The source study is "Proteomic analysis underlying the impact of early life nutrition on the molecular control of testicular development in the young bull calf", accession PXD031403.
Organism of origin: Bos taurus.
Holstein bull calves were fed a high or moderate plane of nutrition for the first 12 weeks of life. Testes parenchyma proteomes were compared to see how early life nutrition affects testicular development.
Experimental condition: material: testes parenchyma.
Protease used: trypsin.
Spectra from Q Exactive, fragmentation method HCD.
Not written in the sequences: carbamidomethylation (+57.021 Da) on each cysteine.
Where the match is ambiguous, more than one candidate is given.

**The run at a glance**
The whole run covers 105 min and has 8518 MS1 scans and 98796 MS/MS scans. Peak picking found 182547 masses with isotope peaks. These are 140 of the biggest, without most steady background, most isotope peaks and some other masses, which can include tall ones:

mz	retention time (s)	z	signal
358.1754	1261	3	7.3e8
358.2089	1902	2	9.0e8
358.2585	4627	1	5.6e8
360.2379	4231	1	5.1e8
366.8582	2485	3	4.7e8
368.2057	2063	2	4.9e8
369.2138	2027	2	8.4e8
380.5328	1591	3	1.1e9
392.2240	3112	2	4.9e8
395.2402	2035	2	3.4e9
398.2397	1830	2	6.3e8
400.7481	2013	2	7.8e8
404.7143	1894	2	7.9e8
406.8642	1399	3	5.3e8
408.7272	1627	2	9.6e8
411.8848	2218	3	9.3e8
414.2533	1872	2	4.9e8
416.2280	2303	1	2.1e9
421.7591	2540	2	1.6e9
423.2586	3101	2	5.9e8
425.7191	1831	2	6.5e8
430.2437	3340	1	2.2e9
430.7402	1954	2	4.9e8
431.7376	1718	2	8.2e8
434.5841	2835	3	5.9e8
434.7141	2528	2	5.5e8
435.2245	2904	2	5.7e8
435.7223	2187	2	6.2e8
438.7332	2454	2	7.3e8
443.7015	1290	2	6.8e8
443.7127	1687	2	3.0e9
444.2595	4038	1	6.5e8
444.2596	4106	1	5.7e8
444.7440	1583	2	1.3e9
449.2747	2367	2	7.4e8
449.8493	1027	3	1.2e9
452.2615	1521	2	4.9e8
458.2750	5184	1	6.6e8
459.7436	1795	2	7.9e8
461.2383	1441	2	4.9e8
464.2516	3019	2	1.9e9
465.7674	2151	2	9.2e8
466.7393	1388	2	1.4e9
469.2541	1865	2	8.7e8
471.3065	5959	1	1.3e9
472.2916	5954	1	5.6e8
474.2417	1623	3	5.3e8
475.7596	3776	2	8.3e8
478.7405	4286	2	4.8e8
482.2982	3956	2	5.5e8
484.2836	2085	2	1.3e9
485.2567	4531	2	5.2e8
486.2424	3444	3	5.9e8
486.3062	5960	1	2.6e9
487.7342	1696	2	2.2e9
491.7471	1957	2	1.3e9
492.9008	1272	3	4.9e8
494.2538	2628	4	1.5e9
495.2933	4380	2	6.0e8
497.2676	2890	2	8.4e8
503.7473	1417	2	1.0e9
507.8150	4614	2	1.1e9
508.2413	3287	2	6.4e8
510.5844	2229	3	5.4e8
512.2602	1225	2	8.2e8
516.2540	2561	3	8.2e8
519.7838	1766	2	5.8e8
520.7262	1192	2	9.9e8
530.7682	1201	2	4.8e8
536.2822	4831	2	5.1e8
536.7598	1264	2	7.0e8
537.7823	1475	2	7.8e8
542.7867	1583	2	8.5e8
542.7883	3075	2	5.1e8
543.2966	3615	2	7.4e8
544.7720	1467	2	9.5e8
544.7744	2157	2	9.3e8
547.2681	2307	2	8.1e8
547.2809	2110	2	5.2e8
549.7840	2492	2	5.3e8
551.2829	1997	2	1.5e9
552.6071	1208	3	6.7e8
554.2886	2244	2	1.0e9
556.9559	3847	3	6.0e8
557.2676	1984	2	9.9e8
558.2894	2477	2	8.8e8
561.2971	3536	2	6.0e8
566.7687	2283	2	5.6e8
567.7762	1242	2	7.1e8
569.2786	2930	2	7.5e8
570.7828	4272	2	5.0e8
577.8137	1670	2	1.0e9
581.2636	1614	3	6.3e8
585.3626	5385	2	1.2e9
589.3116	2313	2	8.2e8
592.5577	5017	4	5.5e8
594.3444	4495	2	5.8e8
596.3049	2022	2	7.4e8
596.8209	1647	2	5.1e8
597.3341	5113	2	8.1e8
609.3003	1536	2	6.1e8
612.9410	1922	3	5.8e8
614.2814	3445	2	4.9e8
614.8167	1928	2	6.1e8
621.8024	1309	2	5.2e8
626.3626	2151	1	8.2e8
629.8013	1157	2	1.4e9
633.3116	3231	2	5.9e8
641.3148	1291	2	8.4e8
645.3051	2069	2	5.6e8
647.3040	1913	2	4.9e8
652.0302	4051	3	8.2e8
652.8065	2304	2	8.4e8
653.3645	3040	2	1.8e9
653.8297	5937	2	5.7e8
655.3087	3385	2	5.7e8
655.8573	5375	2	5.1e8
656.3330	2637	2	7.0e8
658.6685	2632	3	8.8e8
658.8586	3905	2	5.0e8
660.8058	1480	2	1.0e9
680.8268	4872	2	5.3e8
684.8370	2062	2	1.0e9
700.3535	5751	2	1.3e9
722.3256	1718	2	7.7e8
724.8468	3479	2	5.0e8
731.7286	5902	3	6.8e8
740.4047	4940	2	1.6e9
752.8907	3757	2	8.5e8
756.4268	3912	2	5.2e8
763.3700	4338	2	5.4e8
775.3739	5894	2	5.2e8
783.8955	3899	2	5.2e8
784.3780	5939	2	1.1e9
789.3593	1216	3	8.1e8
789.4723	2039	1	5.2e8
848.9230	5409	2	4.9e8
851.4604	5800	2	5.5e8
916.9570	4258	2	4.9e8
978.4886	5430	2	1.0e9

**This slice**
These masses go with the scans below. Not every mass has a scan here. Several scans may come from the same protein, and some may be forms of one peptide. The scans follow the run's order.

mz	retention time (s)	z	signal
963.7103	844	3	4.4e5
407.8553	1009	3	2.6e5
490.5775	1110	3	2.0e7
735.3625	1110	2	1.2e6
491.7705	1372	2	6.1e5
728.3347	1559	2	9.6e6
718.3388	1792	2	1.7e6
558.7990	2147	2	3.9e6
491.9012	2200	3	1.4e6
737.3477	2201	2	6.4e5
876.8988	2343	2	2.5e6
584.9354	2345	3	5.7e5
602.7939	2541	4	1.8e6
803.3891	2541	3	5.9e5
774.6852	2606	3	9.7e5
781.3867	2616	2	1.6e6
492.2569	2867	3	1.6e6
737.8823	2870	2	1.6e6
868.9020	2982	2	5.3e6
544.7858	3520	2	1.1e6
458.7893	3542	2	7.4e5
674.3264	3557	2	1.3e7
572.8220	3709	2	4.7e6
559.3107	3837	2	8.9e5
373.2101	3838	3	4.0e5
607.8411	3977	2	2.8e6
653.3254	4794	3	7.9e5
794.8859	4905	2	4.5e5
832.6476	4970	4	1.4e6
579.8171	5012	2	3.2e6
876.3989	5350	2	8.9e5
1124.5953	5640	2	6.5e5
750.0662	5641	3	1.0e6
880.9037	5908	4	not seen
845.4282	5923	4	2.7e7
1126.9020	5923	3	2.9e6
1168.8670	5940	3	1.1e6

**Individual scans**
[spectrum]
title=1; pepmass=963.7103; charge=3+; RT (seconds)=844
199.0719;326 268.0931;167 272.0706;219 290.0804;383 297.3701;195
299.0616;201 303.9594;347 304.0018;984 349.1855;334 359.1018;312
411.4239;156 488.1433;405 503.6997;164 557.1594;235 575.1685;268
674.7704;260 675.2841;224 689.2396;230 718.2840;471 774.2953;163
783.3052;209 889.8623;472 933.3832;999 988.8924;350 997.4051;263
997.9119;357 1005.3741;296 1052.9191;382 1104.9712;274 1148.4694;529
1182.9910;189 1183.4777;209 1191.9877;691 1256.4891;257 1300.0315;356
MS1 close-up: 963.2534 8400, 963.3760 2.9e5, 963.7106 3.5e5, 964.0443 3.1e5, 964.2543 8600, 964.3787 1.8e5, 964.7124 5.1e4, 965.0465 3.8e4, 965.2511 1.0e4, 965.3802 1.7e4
Best match: ECSESSSQQSSQQSSQQSSHDDDSSR via the M+1 peak
Conf.: 90%
Could also be: none found
What each peak is: 349.1855 is y3, 1005.3741 is y9, 674.7704 is y12 2+, 718.2840 is y13 2+, 889.8623 is y16 2+, 933.3832 is y17 2+, 997.4051 is y18 2+, 1104.9712 is y20 2+, 1148.4694 is y21 2+, 1191.9877 is y22 2+, 1256.4891 is y23 2+, 1300.0315 is y24 2+, 290.0804 is b2, 988.8924 is y18-NH3 2+, 1052.9191 is y19-NH3 2+, 1182.9910 is y22-H2O 2+, 1183.4777 is y22-NH3 2+, 272.0706 is b2-H2O, 359.1018 is b3-H2O, 488.1433 is b4-H2O, 575.1685 is b5-H2O, 997.9119 is y18 2+ M+1

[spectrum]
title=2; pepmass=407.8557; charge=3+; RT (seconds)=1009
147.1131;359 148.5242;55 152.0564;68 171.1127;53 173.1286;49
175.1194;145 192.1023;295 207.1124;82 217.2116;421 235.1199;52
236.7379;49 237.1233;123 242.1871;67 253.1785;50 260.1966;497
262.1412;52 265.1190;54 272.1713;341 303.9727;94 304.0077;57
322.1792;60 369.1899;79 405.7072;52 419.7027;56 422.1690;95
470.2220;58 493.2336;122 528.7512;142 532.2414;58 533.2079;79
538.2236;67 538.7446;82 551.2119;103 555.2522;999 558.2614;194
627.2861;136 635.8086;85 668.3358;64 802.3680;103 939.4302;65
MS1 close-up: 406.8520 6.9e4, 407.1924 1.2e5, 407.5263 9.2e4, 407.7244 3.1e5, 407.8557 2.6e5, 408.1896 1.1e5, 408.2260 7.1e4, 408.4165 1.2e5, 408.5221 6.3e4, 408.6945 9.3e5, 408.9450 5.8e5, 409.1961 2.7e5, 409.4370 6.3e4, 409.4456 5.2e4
Best match: SARQDLECDK
Conf.: 99%
Could also be: none found
What each peak is: 147.1131 is y1, 262.1412 is y2, 422.1690 is y3, 551.2119 is y4, 532.2414 is y8 2+, 558.2614 is b5, 538.2236 is b9 2+, 533.2079 is y4-H2O

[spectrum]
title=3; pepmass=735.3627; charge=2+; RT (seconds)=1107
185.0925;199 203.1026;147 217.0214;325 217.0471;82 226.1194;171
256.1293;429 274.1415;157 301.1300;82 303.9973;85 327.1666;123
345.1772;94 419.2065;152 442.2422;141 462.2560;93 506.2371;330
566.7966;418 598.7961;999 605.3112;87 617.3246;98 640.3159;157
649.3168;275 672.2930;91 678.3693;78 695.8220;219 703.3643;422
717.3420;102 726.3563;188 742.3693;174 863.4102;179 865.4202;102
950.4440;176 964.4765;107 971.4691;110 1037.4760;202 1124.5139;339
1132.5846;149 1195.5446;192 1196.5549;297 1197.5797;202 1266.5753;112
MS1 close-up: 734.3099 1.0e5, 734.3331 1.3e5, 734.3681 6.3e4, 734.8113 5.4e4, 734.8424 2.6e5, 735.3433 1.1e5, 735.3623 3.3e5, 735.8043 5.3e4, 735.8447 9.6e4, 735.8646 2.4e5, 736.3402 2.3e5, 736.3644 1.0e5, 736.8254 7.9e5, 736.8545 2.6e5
Best match: ATTPQTQHVSPM[Oxidation]R
Conf.: 99%
Could also be: none found
What each peak is: 419.2065 is y3, 506.2371 is y4, 605.3112 is y5, 742.3693 is y6, 971.4691 is y8, 598.7961 is y10 2+, 649.3168 is y11 2+, 274.1415 is b3, 865.4202 is b8, 964.4765 is b9, 442.2422 is y4-CH4SO, 678.3693 is y6-CH4SO, 1132.5846 is y10-CH4SO, 566.7966 is y10-CH4SO 2+, 617.3246 is y11-CH4SO 2+, 640.3159 is y11-H2O 2+, 256.1293 is b3-H2O, 703.3643 is prec-CH4SO 2+, 726.3563 is prec-H2O 2+, 185.0925 is int(SP), 226.1194 is int(PQ), 327.1666 is int(TPQ)
Another precursor seems to contribute: TTAASSSGSEQSLDK (2+), giving 203.1026 is b2, 345.1772 is b4, 462.2560 is y4, 863.4102 is y8, 950.4440 is y9, 1037.4760 is y10, 1195.5446 is y12, 1266.5753 is y13

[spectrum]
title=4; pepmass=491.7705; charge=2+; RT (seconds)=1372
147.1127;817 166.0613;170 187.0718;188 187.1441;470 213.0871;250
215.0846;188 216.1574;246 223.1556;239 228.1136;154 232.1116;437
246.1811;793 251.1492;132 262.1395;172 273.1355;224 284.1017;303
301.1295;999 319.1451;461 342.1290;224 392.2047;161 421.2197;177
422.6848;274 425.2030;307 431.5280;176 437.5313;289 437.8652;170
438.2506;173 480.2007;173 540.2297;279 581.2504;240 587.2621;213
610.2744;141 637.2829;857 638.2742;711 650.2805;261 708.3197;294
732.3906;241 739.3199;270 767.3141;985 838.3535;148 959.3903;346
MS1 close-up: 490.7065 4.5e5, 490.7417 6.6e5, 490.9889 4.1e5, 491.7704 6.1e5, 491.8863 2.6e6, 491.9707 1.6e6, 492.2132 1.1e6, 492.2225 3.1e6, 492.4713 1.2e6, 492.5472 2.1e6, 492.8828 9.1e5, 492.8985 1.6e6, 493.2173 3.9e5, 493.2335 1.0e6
Best match: HISANEALK
Conf.: 90%
Could also be: none found
What each peak is: 147.1127 is y1, 732.3906 is y7, 251.1492 is b2, 262.1395 is b5 2+, 223.1556 is a2
Another precursor seems to contribute: RYTCGEAPDYDK (3+), giving 421.2197 is b3, 425.2030 is y3, 540.2297 is y4, 581.2504 is b4, 637.2829 is y5, 638.2742 is b5, 708.3197 is y6, 767.3141 is b6, 838.3535 is b7

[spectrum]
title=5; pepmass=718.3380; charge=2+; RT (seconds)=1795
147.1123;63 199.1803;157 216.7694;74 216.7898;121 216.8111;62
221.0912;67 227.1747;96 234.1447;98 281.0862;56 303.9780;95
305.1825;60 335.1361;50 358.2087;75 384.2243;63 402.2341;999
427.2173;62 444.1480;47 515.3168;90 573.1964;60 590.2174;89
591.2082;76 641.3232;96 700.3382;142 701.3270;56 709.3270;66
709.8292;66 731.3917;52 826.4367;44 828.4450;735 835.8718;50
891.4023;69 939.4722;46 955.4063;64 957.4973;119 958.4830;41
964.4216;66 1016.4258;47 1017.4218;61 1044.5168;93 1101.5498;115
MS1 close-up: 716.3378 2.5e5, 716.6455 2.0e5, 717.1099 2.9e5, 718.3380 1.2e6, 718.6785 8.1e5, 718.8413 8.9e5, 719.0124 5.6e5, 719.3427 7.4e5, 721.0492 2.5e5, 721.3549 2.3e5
Best match: YGNGSEPSEIPASK
Conf.: 99%
Could also be: none found
What each peak is: 147.1123 is y1, 234.1447 is y2, 305.1825 is y3, 402.2341 is y4, 515.3168 is y5, 731.3917 is y7, 828.4450 is y8, 957.4973 is y9, 1044.5168 is y10, 1101.5498 is y11, 221.0912 is b2, 335.1361 is b3, 384.2243 is y4-H2O, 939.4722 is y9-H2O, 590.2174 is b6-H2O, 591.2082 is b6-NH3, 1016.4258 is b10-H2O, 1017.4218 is b10-NH3, 709.3270 is prec-H2O 2+, 709.8292 is prec-NH3 2+, 427.2173 is int(PSEI)

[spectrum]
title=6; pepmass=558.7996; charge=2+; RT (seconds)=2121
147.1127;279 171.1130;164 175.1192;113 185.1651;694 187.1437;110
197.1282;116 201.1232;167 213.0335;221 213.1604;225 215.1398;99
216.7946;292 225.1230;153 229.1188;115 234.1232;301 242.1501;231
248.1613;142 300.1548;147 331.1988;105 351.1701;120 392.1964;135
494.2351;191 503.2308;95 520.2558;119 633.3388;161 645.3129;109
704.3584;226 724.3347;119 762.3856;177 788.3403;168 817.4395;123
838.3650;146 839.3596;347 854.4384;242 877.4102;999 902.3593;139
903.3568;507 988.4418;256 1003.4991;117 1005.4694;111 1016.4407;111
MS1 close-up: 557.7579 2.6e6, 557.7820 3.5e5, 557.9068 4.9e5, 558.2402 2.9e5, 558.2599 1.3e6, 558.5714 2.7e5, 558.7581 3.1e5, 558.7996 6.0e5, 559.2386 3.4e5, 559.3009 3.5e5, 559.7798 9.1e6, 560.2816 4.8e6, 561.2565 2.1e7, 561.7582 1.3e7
Best match: LGELGVQGDTK
Conf.: 90%
Could also be: none found
What each peak is: 147.1127 is y1, 248.1613 is y2, 704.3584 is y7, 817.4395 is y8, 1003.4991 is y10, 171.1130 is b2, 300.1548 is b3

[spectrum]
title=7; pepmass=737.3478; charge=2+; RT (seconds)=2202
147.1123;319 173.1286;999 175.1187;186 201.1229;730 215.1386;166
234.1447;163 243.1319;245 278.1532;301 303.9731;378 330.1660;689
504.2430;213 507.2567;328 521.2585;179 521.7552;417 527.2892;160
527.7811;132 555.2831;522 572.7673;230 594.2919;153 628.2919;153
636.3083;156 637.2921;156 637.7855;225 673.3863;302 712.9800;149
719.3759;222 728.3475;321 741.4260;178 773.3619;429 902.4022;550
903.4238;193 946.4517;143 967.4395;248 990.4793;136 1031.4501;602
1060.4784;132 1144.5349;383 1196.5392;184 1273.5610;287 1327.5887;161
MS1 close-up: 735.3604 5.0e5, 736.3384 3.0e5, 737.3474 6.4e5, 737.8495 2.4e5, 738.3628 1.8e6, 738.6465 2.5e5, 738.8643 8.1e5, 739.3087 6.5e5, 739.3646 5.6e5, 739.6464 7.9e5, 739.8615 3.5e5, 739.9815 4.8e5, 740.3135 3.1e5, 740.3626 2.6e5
Best match: SLELEEHETQMK
Conf.: 99%
Could also be: none found
What each peak is: 147.1123 is y1, 278.1532 is y2, 507.2567 is y4, 636.3083 is y5, 773.3619 is y6, 902.4022 is y7, 1031.4501 is y8, 1144.5349 is y9, 572.7673 is y9 2+, 1273.5610 is y10, 637.2921 is y10 2+, 201.1229 is b2, 330.1660 is b3, 967.4395 is b8, 1196.5392 is b10, 1327.5887 is b11, 628.2919 is y10-H2O 2+, 173.1286 is a2, 728.3475 is prec-H2O 2+, 215.1386 is int(LE-CO), 243.1319 is int(LE)

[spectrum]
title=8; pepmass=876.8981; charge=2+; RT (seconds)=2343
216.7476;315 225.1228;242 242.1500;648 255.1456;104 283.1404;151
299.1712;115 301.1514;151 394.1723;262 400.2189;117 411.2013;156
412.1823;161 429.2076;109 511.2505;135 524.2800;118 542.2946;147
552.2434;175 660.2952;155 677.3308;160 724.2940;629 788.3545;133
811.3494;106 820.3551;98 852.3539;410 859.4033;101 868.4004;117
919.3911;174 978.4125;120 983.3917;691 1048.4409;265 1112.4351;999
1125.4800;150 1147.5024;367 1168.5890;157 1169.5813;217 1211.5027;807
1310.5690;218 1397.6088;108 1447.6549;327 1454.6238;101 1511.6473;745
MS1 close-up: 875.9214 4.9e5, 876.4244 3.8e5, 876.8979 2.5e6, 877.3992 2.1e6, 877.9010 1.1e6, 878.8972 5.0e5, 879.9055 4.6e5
Best match: IQGGSVVEMQGDEM[Oxidation]TR
Conf.: 99%
Could also be: none found
What each peak is: 552.2434 is y4, 724.2940 is y6, 852.3539 is y7, 983.3917 is y8, 1112.4351 is y9, 1211.5027 is y10, 1310.5690 is y11, 1397.6088 is y12, 1454.6238 is y13, 1511.6473 is y14, 820.3551 is y15 2+, 242.1500 is b2, 299.1712 is b3, 542.2946 is b6, 660.2952 is y6-CH4SO, 788.3545 is y7-CH4SO, 919.3911 is y8-CH4SO, 1048.4409 is y9-CH4SO, 1147.5024 is y10-CH4SO, 1447.6549 is y14-CH4SO, 811.3494 is y15-H2O 2+, 225.1228 is b2-NH3, 524.2800 is b6-H2O, 301.1514 is int(GGSV)

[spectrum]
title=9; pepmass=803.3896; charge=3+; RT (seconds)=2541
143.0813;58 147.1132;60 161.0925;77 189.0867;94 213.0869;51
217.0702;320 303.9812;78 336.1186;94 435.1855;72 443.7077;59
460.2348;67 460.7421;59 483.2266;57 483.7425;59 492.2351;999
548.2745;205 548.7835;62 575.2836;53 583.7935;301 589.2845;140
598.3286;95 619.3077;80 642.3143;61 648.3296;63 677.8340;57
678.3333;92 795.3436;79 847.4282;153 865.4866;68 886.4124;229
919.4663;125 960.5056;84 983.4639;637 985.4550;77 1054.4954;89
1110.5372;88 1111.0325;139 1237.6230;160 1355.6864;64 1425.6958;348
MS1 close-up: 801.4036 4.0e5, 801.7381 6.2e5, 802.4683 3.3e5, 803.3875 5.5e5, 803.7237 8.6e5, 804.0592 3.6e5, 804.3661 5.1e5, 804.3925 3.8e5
Best match: STPDLLRDQQEAAPPGSM[Oxidation]DHVK
Conf.: 90%
Could also be: none found
What each peak is: 147.1132 is y1, 886.4124 is y8, 443.7077 is y8 2+, 983.4639 is y9, 492.2351 is y9 2+, 1054.4954 is y10, 1110.5372 is y20 2+, 189.0867 is b2, 642.3143 is b11 2+, 677.8340 is b12 2+, 1425.6958 is b13, 919.4663 is y9-CH4SO, 460.2348 is y9-CH4SO 2+, 483.2266 is y9-H2O 2+, 161.0925 is a2, 143.0813 is int(AA), 213.0869 is int(PD), 678.3333 is b12 2+ M+1, 1111.0325 is y20 2+ M+1

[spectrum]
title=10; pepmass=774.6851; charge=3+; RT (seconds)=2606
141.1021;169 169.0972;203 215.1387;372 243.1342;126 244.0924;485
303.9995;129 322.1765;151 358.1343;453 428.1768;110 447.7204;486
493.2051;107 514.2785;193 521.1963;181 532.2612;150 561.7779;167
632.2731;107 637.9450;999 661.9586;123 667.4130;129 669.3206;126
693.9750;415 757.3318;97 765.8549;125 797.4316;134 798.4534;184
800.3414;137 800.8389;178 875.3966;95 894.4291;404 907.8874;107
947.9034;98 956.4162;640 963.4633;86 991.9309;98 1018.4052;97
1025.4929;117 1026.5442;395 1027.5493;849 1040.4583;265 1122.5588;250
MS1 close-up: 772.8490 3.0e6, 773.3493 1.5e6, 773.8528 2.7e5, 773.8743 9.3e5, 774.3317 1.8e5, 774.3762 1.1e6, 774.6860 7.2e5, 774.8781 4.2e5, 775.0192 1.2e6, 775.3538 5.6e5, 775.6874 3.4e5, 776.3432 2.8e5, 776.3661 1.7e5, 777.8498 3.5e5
Best match: ELPAPSQGSTSDEEPGAHWNGR
Conf.: 90%
Could also be: none found
What each peak is: 532.2612 is y4, 669.3206 is y5, 894.4291 is y8, 447.7204 is y8 2+, 800.3414 is y15 2+, 907.8874 is y17 2+, 956.4162 is y18 2+, 991.9309 is y19 2+, 1040.4583 is y20 2+, 693.9750 is y20 3+, 243.1342 is b2, 947.9034 is y18-NH3 2+, 322.1765 is b3-H2O, 215.1387 is a2, 800.8389 is y15 2+ M+1

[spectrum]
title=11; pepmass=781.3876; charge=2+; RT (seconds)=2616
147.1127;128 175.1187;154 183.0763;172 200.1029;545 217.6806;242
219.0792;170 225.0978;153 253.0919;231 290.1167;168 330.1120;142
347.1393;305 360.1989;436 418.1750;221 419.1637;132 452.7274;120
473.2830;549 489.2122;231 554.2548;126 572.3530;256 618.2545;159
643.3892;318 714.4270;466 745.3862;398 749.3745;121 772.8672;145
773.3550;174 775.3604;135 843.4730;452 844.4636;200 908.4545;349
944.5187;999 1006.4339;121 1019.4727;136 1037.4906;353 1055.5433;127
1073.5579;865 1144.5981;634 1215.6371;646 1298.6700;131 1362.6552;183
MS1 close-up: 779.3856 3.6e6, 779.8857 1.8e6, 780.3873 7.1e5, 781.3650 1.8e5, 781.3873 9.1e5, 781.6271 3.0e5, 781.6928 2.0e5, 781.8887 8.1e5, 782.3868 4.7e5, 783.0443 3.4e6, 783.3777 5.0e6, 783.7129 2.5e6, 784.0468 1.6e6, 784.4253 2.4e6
Best match: AQM[Oxidation]AAETEAAVLGQR
Conf.: 99%
Could also be: none found
What each peak is: 175.1187 is y1, 360.1989 is y3, 473.2830 is y4, 572.3530 is y5, 643.3892 is y6, 714.4270 is y7, 843.4730 is y8, 944.5187 is y9, 1073.5579 is y10, 1144.5981 is y11, 1215.6371 is y12, 200.1029 is b2, 347.1393 is b3, 418.1750 is b4, 489.2122 is b5, 618.2545 is b6, 1055.5433 is y10-H2O, 1298.6700 is y13-CH4SO, 183.0763 is b2-NH3, 330.1120 is b3-NH3, 554.2548 is b6-CH4SO, 772.8672 is prec-NH3 2+, 219.0792 is int(M[Oxidation]A), 290.1167 is int(M[Oxidation]AA)

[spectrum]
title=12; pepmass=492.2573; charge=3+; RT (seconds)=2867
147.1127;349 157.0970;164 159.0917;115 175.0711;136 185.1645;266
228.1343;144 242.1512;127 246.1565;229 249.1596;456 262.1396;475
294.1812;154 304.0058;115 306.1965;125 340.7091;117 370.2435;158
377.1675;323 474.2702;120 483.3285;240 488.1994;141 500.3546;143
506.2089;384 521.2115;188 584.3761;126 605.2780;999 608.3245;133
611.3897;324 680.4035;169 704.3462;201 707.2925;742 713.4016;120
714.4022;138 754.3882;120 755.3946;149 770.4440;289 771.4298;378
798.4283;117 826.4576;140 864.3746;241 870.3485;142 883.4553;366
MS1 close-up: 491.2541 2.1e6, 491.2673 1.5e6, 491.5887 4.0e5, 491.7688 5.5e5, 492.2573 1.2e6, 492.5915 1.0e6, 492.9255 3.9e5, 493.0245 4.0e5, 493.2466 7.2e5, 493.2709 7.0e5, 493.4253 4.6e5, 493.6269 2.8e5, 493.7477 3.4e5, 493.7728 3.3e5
Best match: KLQIQCVVEDDK
Conf.: 99%
Could also be: none found
What each peak is: 147.1127 is y1, 262.1396 is y2, 377.1675 is y3, 506.2089 is y4, 605.2780 is y5, 704.3462 is y6, 864.3746 is y7, 370.2435 is b3, 483.3285 is b4, 611.3897 is b5, 306.1965 is b5 2+, 488.1994 is y4-H2O, 754.3882 is b6-NH3, 242.1512 is int(LQ)

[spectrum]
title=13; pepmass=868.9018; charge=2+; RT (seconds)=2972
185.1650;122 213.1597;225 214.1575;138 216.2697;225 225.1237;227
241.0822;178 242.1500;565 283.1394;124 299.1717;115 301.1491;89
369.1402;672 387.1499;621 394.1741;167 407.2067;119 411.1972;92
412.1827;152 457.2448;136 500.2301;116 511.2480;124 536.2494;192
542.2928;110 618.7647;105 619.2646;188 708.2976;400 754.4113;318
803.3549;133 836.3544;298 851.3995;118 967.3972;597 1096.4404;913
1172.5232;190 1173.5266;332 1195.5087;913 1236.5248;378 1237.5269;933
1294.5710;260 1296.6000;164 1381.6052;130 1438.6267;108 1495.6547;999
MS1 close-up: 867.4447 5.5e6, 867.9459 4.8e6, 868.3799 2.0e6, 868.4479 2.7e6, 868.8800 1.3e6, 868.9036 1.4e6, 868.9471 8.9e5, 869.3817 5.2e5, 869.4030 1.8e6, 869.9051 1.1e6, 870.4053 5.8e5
Compared with scan 8, this peptide measures about 15.99 Da lighter. The peaks in common include that scan's b2, b3 and b6. Shifted by that mass: scan 8's y4 to 536.2494, y6 to 708.2976, y7 to 836.3544, y8 to 967.3972, y9 to 1096.4404.
Best match: IQGGSVVEMQGDEMTR
Conf.: 99%
Could also be: none found
What each peak is: 407.2067 is y3, 536.2494 is y4, 708.2976 is y6, 836.3544 is y7, 967.3972 is y8, 1096.4404 is y9, 1195.5087 is y10, 1294.5710 is y11, 1381.6052 is y12, 1438.6267 is y13, 1495.6547 is y14, 242.1500 is b2, 299.1717 is b3, 542.2928 is b6, 803.3549 is y15-H2O 2+, 225.1237 is b2-NH3, 214.1575 is a2, 301.1491 is int(GGSV)

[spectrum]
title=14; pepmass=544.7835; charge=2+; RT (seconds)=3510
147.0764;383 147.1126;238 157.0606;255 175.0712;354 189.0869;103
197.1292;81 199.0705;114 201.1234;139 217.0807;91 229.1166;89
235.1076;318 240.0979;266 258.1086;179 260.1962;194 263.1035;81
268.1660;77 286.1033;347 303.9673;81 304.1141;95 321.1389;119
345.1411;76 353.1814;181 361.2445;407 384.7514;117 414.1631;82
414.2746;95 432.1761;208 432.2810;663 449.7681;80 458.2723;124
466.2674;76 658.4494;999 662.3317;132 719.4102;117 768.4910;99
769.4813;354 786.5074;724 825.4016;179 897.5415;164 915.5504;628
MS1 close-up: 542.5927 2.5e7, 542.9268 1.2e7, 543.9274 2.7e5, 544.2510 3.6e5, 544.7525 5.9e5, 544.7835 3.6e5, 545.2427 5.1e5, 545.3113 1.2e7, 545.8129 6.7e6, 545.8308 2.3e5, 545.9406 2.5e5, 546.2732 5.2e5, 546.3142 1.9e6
Best match: NTPEIDALSK via the M+1 peak
Conf.: 30%
Could also be: EGVEDALSIR, 25%; something unlisted, 45%
The fragments do not clearly separate these candidates.
What each peak is, taking the likeliest candidate: 147.1126 is y1, 199.0705 is b2-NH3
Another precursor seems to contribute: SSEQILATLK (2+), giving 175.0712 is b2, 260.1962 is y2, 304.1141 is b3, 361.2445 is y3, 432.2810 is y4, 658.4494 is y6, 786.5074 is y7, 915.5504 is y8

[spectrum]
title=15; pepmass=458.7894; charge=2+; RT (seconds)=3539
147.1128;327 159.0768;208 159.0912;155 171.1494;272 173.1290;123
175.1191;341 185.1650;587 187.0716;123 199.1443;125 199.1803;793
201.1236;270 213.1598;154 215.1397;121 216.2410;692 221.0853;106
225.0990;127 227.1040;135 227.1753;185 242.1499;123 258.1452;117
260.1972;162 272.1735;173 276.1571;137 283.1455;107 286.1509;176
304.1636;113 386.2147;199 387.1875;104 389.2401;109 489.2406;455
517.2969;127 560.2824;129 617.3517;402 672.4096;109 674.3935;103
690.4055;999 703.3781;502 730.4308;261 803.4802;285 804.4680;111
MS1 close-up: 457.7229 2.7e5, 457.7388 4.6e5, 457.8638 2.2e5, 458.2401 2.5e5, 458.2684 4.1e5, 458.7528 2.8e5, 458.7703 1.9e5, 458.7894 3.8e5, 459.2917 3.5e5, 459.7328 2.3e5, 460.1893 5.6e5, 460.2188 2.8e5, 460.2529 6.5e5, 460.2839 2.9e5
Best match: IITSILEK
Conf.: 75%
Could also be: something unlisted, 25%
What each peak is: 147.1128 is y1, 276.1571 is y2, 389.2401 is y3, 690.4055 is y6, 803.4802 is y7, 227.1753 is b2, 258.1452 is y2-H2O, 199.1803 is a2

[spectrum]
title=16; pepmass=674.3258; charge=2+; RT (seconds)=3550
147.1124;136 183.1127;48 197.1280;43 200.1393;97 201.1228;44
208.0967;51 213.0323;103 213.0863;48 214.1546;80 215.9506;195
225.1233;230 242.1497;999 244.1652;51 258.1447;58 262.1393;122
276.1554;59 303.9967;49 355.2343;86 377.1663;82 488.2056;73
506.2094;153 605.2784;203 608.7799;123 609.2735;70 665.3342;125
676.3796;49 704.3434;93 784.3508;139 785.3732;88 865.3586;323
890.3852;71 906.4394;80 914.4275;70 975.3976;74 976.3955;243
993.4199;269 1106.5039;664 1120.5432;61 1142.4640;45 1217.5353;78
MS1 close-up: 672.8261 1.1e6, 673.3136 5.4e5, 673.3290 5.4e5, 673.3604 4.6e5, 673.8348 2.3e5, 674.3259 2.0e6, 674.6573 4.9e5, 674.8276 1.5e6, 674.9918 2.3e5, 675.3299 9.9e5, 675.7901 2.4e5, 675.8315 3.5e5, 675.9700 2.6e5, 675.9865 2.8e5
Compared with scan 12, this peptide measures about 127.11 Da lighter. Recurring here: that scan's y1, y2, y3, y4, y5 and y6.
Best match: LQIQ[Deamidated]CVVEDDK
Conf.: 60%
Could also be: something unlisted, 40%
What each peak is: 147.1124 is y1, 262.1393 is y2, 377.1663 is y3, 506.2094 is y4, 605.2784 is y5, 704.3434 is y6, 993.4199 is y8, 1106.5039 is y9, 242.1497 is b2, 355.2343 is b3, 976.3955 is y8-NH3, 1217.5353 is y10-NH3, 608.7799 is y10-H2O 2+, 609.2735 is y10-NH3 2+, 225.1233 is b2-NH3, 214.1546 is a2

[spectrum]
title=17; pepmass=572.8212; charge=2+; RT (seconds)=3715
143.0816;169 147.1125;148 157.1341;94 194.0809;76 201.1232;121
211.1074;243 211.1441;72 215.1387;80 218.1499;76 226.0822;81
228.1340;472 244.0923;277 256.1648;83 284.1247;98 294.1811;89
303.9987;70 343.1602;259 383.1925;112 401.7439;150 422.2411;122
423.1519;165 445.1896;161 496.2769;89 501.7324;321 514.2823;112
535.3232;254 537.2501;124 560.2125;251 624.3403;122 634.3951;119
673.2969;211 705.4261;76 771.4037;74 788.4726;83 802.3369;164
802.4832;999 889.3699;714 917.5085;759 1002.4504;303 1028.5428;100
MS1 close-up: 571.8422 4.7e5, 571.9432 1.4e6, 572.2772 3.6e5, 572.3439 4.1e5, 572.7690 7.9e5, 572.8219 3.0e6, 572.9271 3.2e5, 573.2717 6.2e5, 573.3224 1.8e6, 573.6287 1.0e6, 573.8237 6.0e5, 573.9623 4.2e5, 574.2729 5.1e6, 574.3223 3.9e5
Best match: VQDPAVLQFK
Conf.: 99%
Could also be: none found
What each peak is: 147.1125 is y1, 294.1811 is y2, 422.2411 is y3, 535.3232 is y4, 634.3951 is y5, 705.4261 is y6, 802.4832 is y7, 401.7439 is y7 2+, 917.5085 is y8, 228.1340 is b2, 343.1602 is b3, 1028.5428 is y9-NH3, 514.2823 is y9-H2O 2+, 211.1074 is b2-NH3, 244.0923 is int(QD), 284.1247 is int(DPA), 383.1925 is int(DPAV)

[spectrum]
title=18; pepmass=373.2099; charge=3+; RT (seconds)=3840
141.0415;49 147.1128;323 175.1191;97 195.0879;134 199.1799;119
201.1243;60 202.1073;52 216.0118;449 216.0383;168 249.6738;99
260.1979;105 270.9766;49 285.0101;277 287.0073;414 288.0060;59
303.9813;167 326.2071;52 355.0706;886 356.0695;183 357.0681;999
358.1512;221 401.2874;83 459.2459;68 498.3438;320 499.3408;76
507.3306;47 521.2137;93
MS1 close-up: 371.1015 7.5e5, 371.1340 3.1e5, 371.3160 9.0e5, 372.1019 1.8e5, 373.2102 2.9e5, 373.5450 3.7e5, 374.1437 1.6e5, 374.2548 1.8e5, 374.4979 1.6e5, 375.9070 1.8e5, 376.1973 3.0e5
Best match: GHYYVPLLR
Conf.: 99%
Could also be: none found
What each peak is: 175.1191 is y1, 401.2874 is y3, 498.3438 is y4, 249.6738 is y4 2+, 195.0879 is b2, 358.1512 is b3, 521.2137 is b4

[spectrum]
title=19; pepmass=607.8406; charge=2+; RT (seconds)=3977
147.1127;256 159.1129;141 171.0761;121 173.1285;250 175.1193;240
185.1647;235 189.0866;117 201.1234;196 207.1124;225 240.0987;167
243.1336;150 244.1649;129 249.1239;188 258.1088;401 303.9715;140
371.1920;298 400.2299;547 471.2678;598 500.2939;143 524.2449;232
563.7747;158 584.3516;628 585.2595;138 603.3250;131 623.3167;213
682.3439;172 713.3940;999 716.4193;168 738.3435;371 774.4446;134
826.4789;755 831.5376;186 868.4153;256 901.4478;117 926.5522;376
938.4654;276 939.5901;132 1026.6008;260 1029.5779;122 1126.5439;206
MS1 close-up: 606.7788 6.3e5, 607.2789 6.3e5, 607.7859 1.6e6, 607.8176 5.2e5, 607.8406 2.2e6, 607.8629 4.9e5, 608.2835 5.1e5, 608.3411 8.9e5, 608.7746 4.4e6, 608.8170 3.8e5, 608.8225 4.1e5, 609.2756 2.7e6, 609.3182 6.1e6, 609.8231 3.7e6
Best match: STSLLELAPQR
Conf.: 99%
Could also be: none found
What each peak is: 175.1193 is y1, 400.2299 is y3, 471.2678 is y4, 584.3516 is y5, 713.3940 is y6, 826.4789 is y7, 1026.6008 is y9, 189.0866 is b2, 171.0761 is b2-H2O, 258.1088 is b3-H2O, 371.1920 is b4-H2O, 173.1285 is int(SL-CO), 201.1234 is int(SL), 243.1336 is int(LE)

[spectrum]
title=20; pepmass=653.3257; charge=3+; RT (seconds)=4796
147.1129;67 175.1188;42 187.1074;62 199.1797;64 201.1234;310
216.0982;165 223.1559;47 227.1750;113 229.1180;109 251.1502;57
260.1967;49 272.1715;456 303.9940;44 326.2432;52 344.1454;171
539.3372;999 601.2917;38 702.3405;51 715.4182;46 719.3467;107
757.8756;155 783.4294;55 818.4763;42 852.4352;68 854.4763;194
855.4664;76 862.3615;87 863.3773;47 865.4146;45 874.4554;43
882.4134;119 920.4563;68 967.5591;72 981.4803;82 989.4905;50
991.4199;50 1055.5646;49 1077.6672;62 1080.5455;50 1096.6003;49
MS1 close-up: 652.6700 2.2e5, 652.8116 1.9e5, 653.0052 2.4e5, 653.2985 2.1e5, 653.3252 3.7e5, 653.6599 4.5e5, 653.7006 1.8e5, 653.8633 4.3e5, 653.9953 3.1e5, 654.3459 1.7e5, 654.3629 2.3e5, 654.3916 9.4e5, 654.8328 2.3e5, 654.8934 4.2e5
Best match: LDRDVLAALECTDVDPR
Conf.: 99%
Could also be: none found
What each peak is: 175.1188 is y1, 272.1715 is y2, 601.2917 is y5, 702.3405 is y6, 862.3615 is y7, 991.4199 is y8, 865.4146 is y15 2+, 229.1180 is b2, 783.4294 is b7, 854.4763 is b8, 967.5591 is b9, 1096.6003 is b10, 201.1234 is a2

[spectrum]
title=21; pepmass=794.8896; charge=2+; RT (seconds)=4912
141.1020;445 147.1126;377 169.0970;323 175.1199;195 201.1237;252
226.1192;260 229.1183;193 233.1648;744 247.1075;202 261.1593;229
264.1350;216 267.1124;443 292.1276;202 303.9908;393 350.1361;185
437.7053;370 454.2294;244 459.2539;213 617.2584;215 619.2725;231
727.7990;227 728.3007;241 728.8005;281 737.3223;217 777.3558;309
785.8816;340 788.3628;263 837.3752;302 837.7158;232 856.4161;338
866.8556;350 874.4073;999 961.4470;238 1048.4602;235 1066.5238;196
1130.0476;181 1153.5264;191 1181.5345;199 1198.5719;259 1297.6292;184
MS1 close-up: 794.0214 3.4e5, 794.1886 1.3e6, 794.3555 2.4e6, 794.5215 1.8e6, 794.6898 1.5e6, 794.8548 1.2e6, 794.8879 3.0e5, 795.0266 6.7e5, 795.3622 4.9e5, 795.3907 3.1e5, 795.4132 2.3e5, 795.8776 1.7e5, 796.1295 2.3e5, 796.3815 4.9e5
Best match: QYVNEVFNFSVDK
Conf.: 90%
Could also be: none found
What each peak is: 147.1126 is y1, 856.4161 is y7, 1198.5719 is y10, 1297.6292 is y11, 292.1276 is b2, 1066.5238 is y9-H2O, 1181.5345 is y10-NH3, 617.2584 is b5-NH3, 264.1350 is a2, 785.8816 is prec-H2O 2+

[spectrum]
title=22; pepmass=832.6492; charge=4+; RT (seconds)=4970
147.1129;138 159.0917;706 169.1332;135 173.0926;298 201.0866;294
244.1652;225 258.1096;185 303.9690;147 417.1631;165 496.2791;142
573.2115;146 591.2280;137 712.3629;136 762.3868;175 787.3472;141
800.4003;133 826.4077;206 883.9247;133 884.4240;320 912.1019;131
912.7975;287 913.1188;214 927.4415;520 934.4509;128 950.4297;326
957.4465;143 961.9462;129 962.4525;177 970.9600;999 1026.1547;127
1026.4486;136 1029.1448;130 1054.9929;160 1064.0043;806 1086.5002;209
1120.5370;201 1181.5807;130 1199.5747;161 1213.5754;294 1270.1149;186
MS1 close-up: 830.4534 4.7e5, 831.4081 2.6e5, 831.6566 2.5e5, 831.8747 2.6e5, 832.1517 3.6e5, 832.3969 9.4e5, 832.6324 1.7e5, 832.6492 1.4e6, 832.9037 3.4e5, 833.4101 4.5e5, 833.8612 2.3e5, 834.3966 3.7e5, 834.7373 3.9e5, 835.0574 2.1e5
Best match: AEDTSSPVIGELWSSDQTGEVSHIGHTGGFPK via the M+2 peak
Conf.: 99%
Could also be: none found
What each peak is: 147.1129 is y1, 244.1652 is y2, 800.4003 is y8, 762.3868 is y15 2+, 826.4077 is y16 2+, 883.9247 is y17 2+, 927.4415 is y18 2+, 970.9600 is y19 2+, 1064.0043 is y20 2+, 1120.5370 is y21 2+, 1213.5754 is y23 2+, 1270.1149 is y24 2+, 201.0866 is b2, 417.1631 is b4, 591.2280 is b6, 787.3472 is b8, 957.4465 is b10, 1086.5002 is b11, 1199.5747 is b12, 961.9462 is y19-H2O 2+, 962.4525 is y19-NH3 2+, 1054.9929 is y20-H2O 2+, 573.2115 is b6-H2O, 1181.5807 is b12-H2O, 173.0926 is a2, 496.2791 is int(PVIGE), 159.0917 is imm(W), 884.4240 is y17 2+ M+1

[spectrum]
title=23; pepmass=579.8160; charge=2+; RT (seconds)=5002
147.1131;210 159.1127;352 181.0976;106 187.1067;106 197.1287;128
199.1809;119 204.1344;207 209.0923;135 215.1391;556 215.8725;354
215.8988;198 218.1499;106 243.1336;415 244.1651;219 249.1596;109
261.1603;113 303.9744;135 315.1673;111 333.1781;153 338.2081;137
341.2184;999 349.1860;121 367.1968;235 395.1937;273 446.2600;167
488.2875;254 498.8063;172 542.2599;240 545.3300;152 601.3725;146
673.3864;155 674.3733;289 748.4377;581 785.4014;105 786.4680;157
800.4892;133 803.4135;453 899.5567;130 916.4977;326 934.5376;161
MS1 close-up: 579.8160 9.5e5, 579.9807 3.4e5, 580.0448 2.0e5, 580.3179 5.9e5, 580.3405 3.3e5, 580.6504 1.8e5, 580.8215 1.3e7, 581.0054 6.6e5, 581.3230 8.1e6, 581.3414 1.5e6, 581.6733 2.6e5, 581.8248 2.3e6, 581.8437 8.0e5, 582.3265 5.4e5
Best match: ELLEEVLEGK
Conf.: 99%
Could also be: none found
What each peak is: 147.1131 is y1, 204.1344 is y2, 333.1781 is y3, 446.2600 is y4, 545.3300 is y5, 674.3733 is y6, 803.4135 is y7, 916.4977 is y8, 243.1336 is b2, 187.1067 is y2-NH3, 315.1673 is y3-H2O, 785.4014 is y7-H2O, 338.2081 is b3-H2O, 215.1391 is a2

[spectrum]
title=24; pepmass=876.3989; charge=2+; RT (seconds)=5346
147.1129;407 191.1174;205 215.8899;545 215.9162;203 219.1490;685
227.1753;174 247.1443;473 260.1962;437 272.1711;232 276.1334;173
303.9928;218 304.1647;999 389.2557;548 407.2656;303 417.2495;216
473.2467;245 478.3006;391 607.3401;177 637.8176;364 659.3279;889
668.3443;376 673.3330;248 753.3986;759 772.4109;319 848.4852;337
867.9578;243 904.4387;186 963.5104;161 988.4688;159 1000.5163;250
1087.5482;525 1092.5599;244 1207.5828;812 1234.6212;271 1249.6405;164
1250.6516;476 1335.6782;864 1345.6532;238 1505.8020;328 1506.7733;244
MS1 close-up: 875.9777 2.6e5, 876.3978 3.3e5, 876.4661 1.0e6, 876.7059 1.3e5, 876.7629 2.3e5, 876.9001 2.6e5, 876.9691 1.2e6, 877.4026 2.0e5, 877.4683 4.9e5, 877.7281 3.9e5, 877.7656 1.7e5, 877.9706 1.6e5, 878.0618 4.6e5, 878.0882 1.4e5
Best match: GDEDTFSDLIWSNPR
Conf.: 99%
Could also be: none found
What each peak is: 272.1711 is y2, 473.2467 is y4, 659.3279 is y5, 772.4109 is y6, 1000.5163 is y8, 1087.5482 is y9, 1234.6212 is y10, 1335.6782 is y11, 668.3443 is y11 2+

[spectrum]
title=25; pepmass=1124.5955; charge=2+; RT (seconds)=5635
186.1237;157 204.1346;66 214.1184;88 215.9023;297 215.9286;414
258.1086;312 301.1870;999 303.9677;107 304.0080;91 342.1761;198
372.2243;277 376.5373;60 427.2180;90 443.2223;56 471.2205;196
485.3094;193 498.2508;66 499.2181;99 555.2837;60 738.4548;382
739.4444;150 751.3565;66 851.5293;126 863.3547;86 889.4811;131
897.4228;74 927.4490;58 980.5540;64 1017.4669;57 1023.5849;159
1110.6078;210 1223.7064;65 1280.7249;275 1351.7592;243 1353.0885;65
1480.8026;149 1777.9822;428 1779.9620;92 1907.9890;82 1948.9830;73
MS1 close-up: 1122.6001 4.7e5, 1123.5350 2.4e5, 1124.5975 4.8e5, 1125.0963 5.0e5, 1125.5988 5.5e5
Best match: NVQEPSLEAGLSGDLPGVLAPGK
Conf.: 99%
Could also be: none found
What each peak is: 204.1346 is y2, 301.1870 is y3, 372.2243 is y4, 485.3094 is y5, 738.4548 is y8, 851.5293 is y9, 1023.5849 is y11, 1110.6078 is y12, 1223.7064 is y13, 1280.7249 is y14, 1351.7592 is y15, 1480.8026 is y16, 1777.9822 is y19, 889.4811 is y19 2+, 214.1184 is b2, 342.1761 is b3, 471.2205 is b4, 897.4228 is b8, 751.3565 is b7-NH3, 186.1237 is a2, 443.2223 is a4, 258.1086 is int(QE), 427.2180 is int(EPSL)

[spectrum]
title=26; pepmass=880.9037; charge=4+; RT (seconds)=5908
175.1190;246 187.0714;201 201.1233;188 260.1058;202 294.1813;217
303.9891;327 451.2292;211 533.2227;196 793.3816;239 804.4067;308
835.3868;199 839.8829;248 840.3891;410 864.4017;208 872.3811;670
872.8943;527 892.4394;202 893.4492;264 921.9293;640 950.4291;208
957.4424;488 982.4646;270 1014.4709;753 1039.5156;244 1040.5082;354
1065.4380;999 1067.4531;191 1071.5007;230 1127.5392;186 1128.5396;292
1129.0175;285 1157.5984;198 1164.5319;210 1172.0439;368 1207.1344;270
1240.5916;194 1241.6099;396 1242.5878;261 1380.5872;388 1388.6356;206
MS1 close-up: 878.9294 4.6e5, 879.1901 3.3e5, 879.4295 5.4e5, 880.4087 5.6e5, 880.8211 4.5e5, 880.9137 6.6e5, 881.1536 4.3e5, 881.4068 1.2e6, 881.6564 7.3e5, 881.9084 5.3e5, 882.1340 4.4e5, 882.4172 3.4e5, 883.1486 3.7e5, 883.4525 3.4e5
Best match: DALKDEYDDLSDLNAVQM[Oxidation]ESVREWEMQFK
Conf.: 55%
Could also be: DALKDEYDDLSDLNAVQMESVREWEM[Oxidation]QFK, 35%
The fragments leave the site open.
What each peak is, taking the likeliest candidate: 294.1813 is y2, 921.9293 is y14 2+, 957.4424 is y15 2+, 1014.4709 is y16 2+, 1128.5396 is y18 2+, 1172.0439 is y19 2+, 187.0714 is b2, 835.3868 is b7, 1065.4380 is b9, 533.2227 is b9 2+, 1380.5872 is b12, 839.8829 is b15 2+, 982.4646 is y16-CH4SO 2+, 201.1233 is int(LS), 260.1058 is int(MQ), 840.3891 is b15 2+ M+1

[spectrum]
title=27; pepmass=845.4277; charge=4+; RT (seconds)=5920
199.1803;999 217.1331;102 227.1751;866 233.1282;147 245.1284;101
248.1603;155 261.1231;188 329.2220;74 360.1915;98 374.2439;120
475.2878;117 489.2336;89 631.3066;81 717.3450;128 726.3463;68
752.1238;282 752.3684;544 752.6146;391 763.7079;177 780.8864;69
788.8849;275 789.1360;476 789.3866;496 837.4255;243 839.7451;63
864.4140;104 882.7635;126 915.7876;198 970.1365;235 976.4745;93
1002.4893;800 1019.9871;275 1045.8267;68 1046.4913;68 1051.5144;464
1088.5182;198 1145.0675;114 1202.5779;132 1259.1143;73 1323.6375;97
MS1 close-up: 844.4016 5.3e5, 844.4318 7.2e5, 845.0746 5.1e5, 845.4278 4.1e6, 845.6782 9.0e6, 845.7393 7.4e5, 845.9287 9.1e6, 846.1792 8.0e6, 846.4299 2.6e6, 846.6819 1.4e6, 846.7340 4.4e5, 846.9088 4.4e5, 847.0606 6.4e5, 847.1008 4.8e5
Best match: LIFPYVELDLHSYDLGIENRDATNDQVTK
Conf.: 99%
Could also be: none found
What each peak is: 248.1603 is y2, 475.2878 is y4, 631.3066 is y11 2+, 752.3684 is y13 2+, 780.8864 is y14 2+, 837.4255 is y15 2+, 976.4745 is y17 2+, 1019.9871 is y18 2+, 1088.5182 is y19 2+, 1145.0675 is y20 2+, 763.7079 is y20 3+, 1202.5779 is y21 2+, 1259.1143 is y22 2+, 839.7451 is y22 3+, 1323.6375 is y23 2+, 882.7635 is y23 3+, 915.7876 is y24 3+, 970.1365 is y25 3+, 1002.4893 is y26 3+, 1051.5144 is y27 3+, 788.8849 is y27 4+, 227.1751 is b2, 374.2439 is b3, 329.2220 is y3-H2O, 199.1803 is a2, 217.1331 is int(FP-CO), 233.1282 is int(PY-CO), 245.1284 is int(FP), 261.1231 is int(PY), 360.1915 is int(PYV), 489.2336 is int(PYVE), 717.3450 is int(PYVELD), 789.1360 is y27 4+ M+1, 789.3866 is y27 4+ M+2

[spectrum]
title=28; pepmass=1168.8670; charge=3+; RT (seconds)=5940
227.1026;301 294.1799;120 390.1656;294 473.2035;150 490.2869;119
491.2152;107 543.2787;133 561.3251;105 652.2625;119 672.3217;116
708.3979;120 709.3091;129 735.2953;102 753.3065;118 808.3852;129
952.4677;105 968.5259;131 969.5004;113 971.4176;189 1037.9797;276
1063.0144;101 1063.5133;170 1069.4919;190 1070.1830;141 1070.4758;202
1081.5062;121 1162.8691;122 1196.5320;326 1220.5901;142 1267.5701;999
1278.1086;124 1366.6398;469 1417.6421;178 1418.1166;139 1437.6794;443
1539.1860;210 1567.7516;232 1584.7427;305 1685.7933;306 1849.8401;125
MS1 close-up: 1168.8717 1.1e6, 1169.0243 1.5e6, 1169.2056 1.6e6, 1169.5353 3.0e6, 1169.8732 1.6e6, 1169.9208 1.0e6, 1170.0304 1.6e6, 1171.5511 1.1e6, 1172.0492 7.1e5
Best match: DALKDEYDDLSDLNAVQMESVREWEMQFK
Conf.: 90%
Could also be: none found
What each peak is: 294.1799 is y2, 1063.0144 is y17 2+, 1220.5901 is y20 2+, 1278.1086 is y21 2+, 1539.1860 is y25 2+, 543.2787 is b5, 672.3217 is b6, 1162.8691 is prec-H2O 3+, 1063.5133 is y17 2+ M+1

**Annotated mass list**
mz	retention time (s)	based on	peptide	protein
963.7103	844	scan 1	ECSESSSQQSSQQSSQQSSHDDDSSR via the M+1 peak	GRAMD1B
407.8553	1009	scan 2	SARQDLECDK	CGN
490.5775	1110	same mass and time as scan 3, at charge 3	ATTPQTQHVSPM[Oxidation]R	EEF1D
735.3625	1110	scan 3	ATTPQTQHVSPM[Oxidation]R	EEF1D
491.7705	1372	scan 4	HISANEALK	EHHADH
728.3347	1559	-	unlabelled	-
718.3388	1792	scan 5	YGNGSEPSEIPASK	ANKLE2
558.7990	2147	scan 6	LGELGVQGDTK	MTCL1
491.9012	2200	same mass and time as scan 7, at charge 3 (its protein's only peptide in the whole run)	SLELEEHETQMK	GTF3C6 (rests on one peptide)
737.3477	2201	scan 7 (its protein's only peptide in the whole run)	SLELEEHETQMK	GTF3C6 (rests on one peptide)
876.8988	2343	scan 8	IQGGSVVEMQGDEM[Oxidation]TR	IDH1
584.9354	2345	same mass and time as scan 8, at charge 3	IQGGSVVEMQGDEM[Oxidation]TR	IDH1
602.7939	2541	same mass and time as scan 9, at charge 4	STPDLLRDQQEAAPPGSM[Oxidation]DHVK	CGN
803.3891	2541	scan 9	STPDLLRDQQEAAPPGSM[Oxidation]DHVK	CGN
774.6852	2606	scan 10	ELPAPSQGSTSDEEPGAHWNGR	CGN
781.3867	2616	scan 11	AQM[Oxidation]AAETEAAVLGQR	CGN
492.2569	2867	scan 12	KLQIQCVVEDDK	EEF1D (or a close relative)
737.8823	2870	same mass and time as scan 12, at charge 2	KLQIQCVVEDDK	EEF1D (or a close relative)
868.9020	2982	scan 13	IQGGSVVEMQGDEMTR	IDH1
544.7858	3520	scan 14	NTPEIDALSK via the M+1 peak (only a guess)	-
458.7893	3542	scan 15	IITSILEK (uncertain)	EHHADH, if the peptide is right
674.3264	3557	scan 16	LQIQ[Deamidated]CVVEDDK (uncertain)	EEF1D (or a close relative), if the peptide is right
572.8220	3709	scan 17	VQDPAVLQFK	CGN
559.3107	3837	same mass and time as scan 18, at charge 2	GHYYVPLLR	ANKLE2
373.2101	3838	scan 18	GHYYVPLLR	ANKLE2
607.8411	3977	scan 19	STSLLELAPQR	CGN
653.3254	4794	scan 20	LDRDVLAALECTDVDPR	ANKLE2
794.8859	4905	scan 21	QYVNEVFNFSVDK	GRAMD1B
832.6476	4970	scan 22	AEDTSSPVIGELWSSDQTGEVSHIGHTGGFPK via the M+2 peak	ANKLE2
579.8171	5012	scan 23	ELLEEVLEGK	CGN
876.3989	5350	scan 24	GDEDTFSDLIWSNPR	ANKLE2
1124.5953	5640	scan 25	NVQEPSLEAGLSGDLPGVLAPGK	GRAMD1B
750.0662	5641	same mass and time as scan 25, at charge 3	NVQEPSLEAGLSGDLPGVLAPGK	GRAMD1B
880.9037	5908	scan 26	DALKDEYDDLSDLNAVQM[Oxidation]ESVREWEMQFK (site uncertain)	PGRMC2
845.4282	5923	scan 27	LIFPYVELDLHSYDLGIENRDATNDQVTK	IDH1
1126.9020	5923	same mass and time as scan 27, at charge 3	LIFPYVELDLHSYDLGIENRDATNDQVTK	IDH1
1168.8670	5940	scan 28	DALKDEYDDLSDLNAVQMESVREWEMQFK	PGRMC2

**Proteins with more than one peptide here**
- Scans 1, 21 and 25: 3 peptides of GRAM domain containing 1B (GRAMD1B, A0A3Q1LXS5). These scans cover residues 50-72, 120-145 and 605-617 of its 964 residues.
- Scans 2, 9, 10, 11, 17, 19 and 23: 7 peptides of Cingulin (CGN, F1MYN2). These scans cover residues 125-146, 168-178, 295-326, 483-492, 709-723 and 1017-1026 of its 1209 residues.
- Scans 3 and 12: 2 peptides of Elongation factor 1-delta (EEF1D, A5D989). These scans cover residues 124-136 and 241-252 of its 280 residues. 1 of the peptides could also come from a close relative. Scan 16 may belong here too.
- Scans 5, 18, 20, 22 and 24: 5 peptides of Ankyrin repeat and LEM domain-containing protein 2 (ANKLE2, E1BFD1). These scans cover residues 323-337, 477-517, 823-836 and 852-868 of its 1017 residues.
- Scans 8, 13 and 27: 2 peptides of Isocitrate dehydrogenase [NADP] cytoplasmic (IDH1, Q9XSG3). These scans cover residues 5-20 and 30-58 of its 414 residues.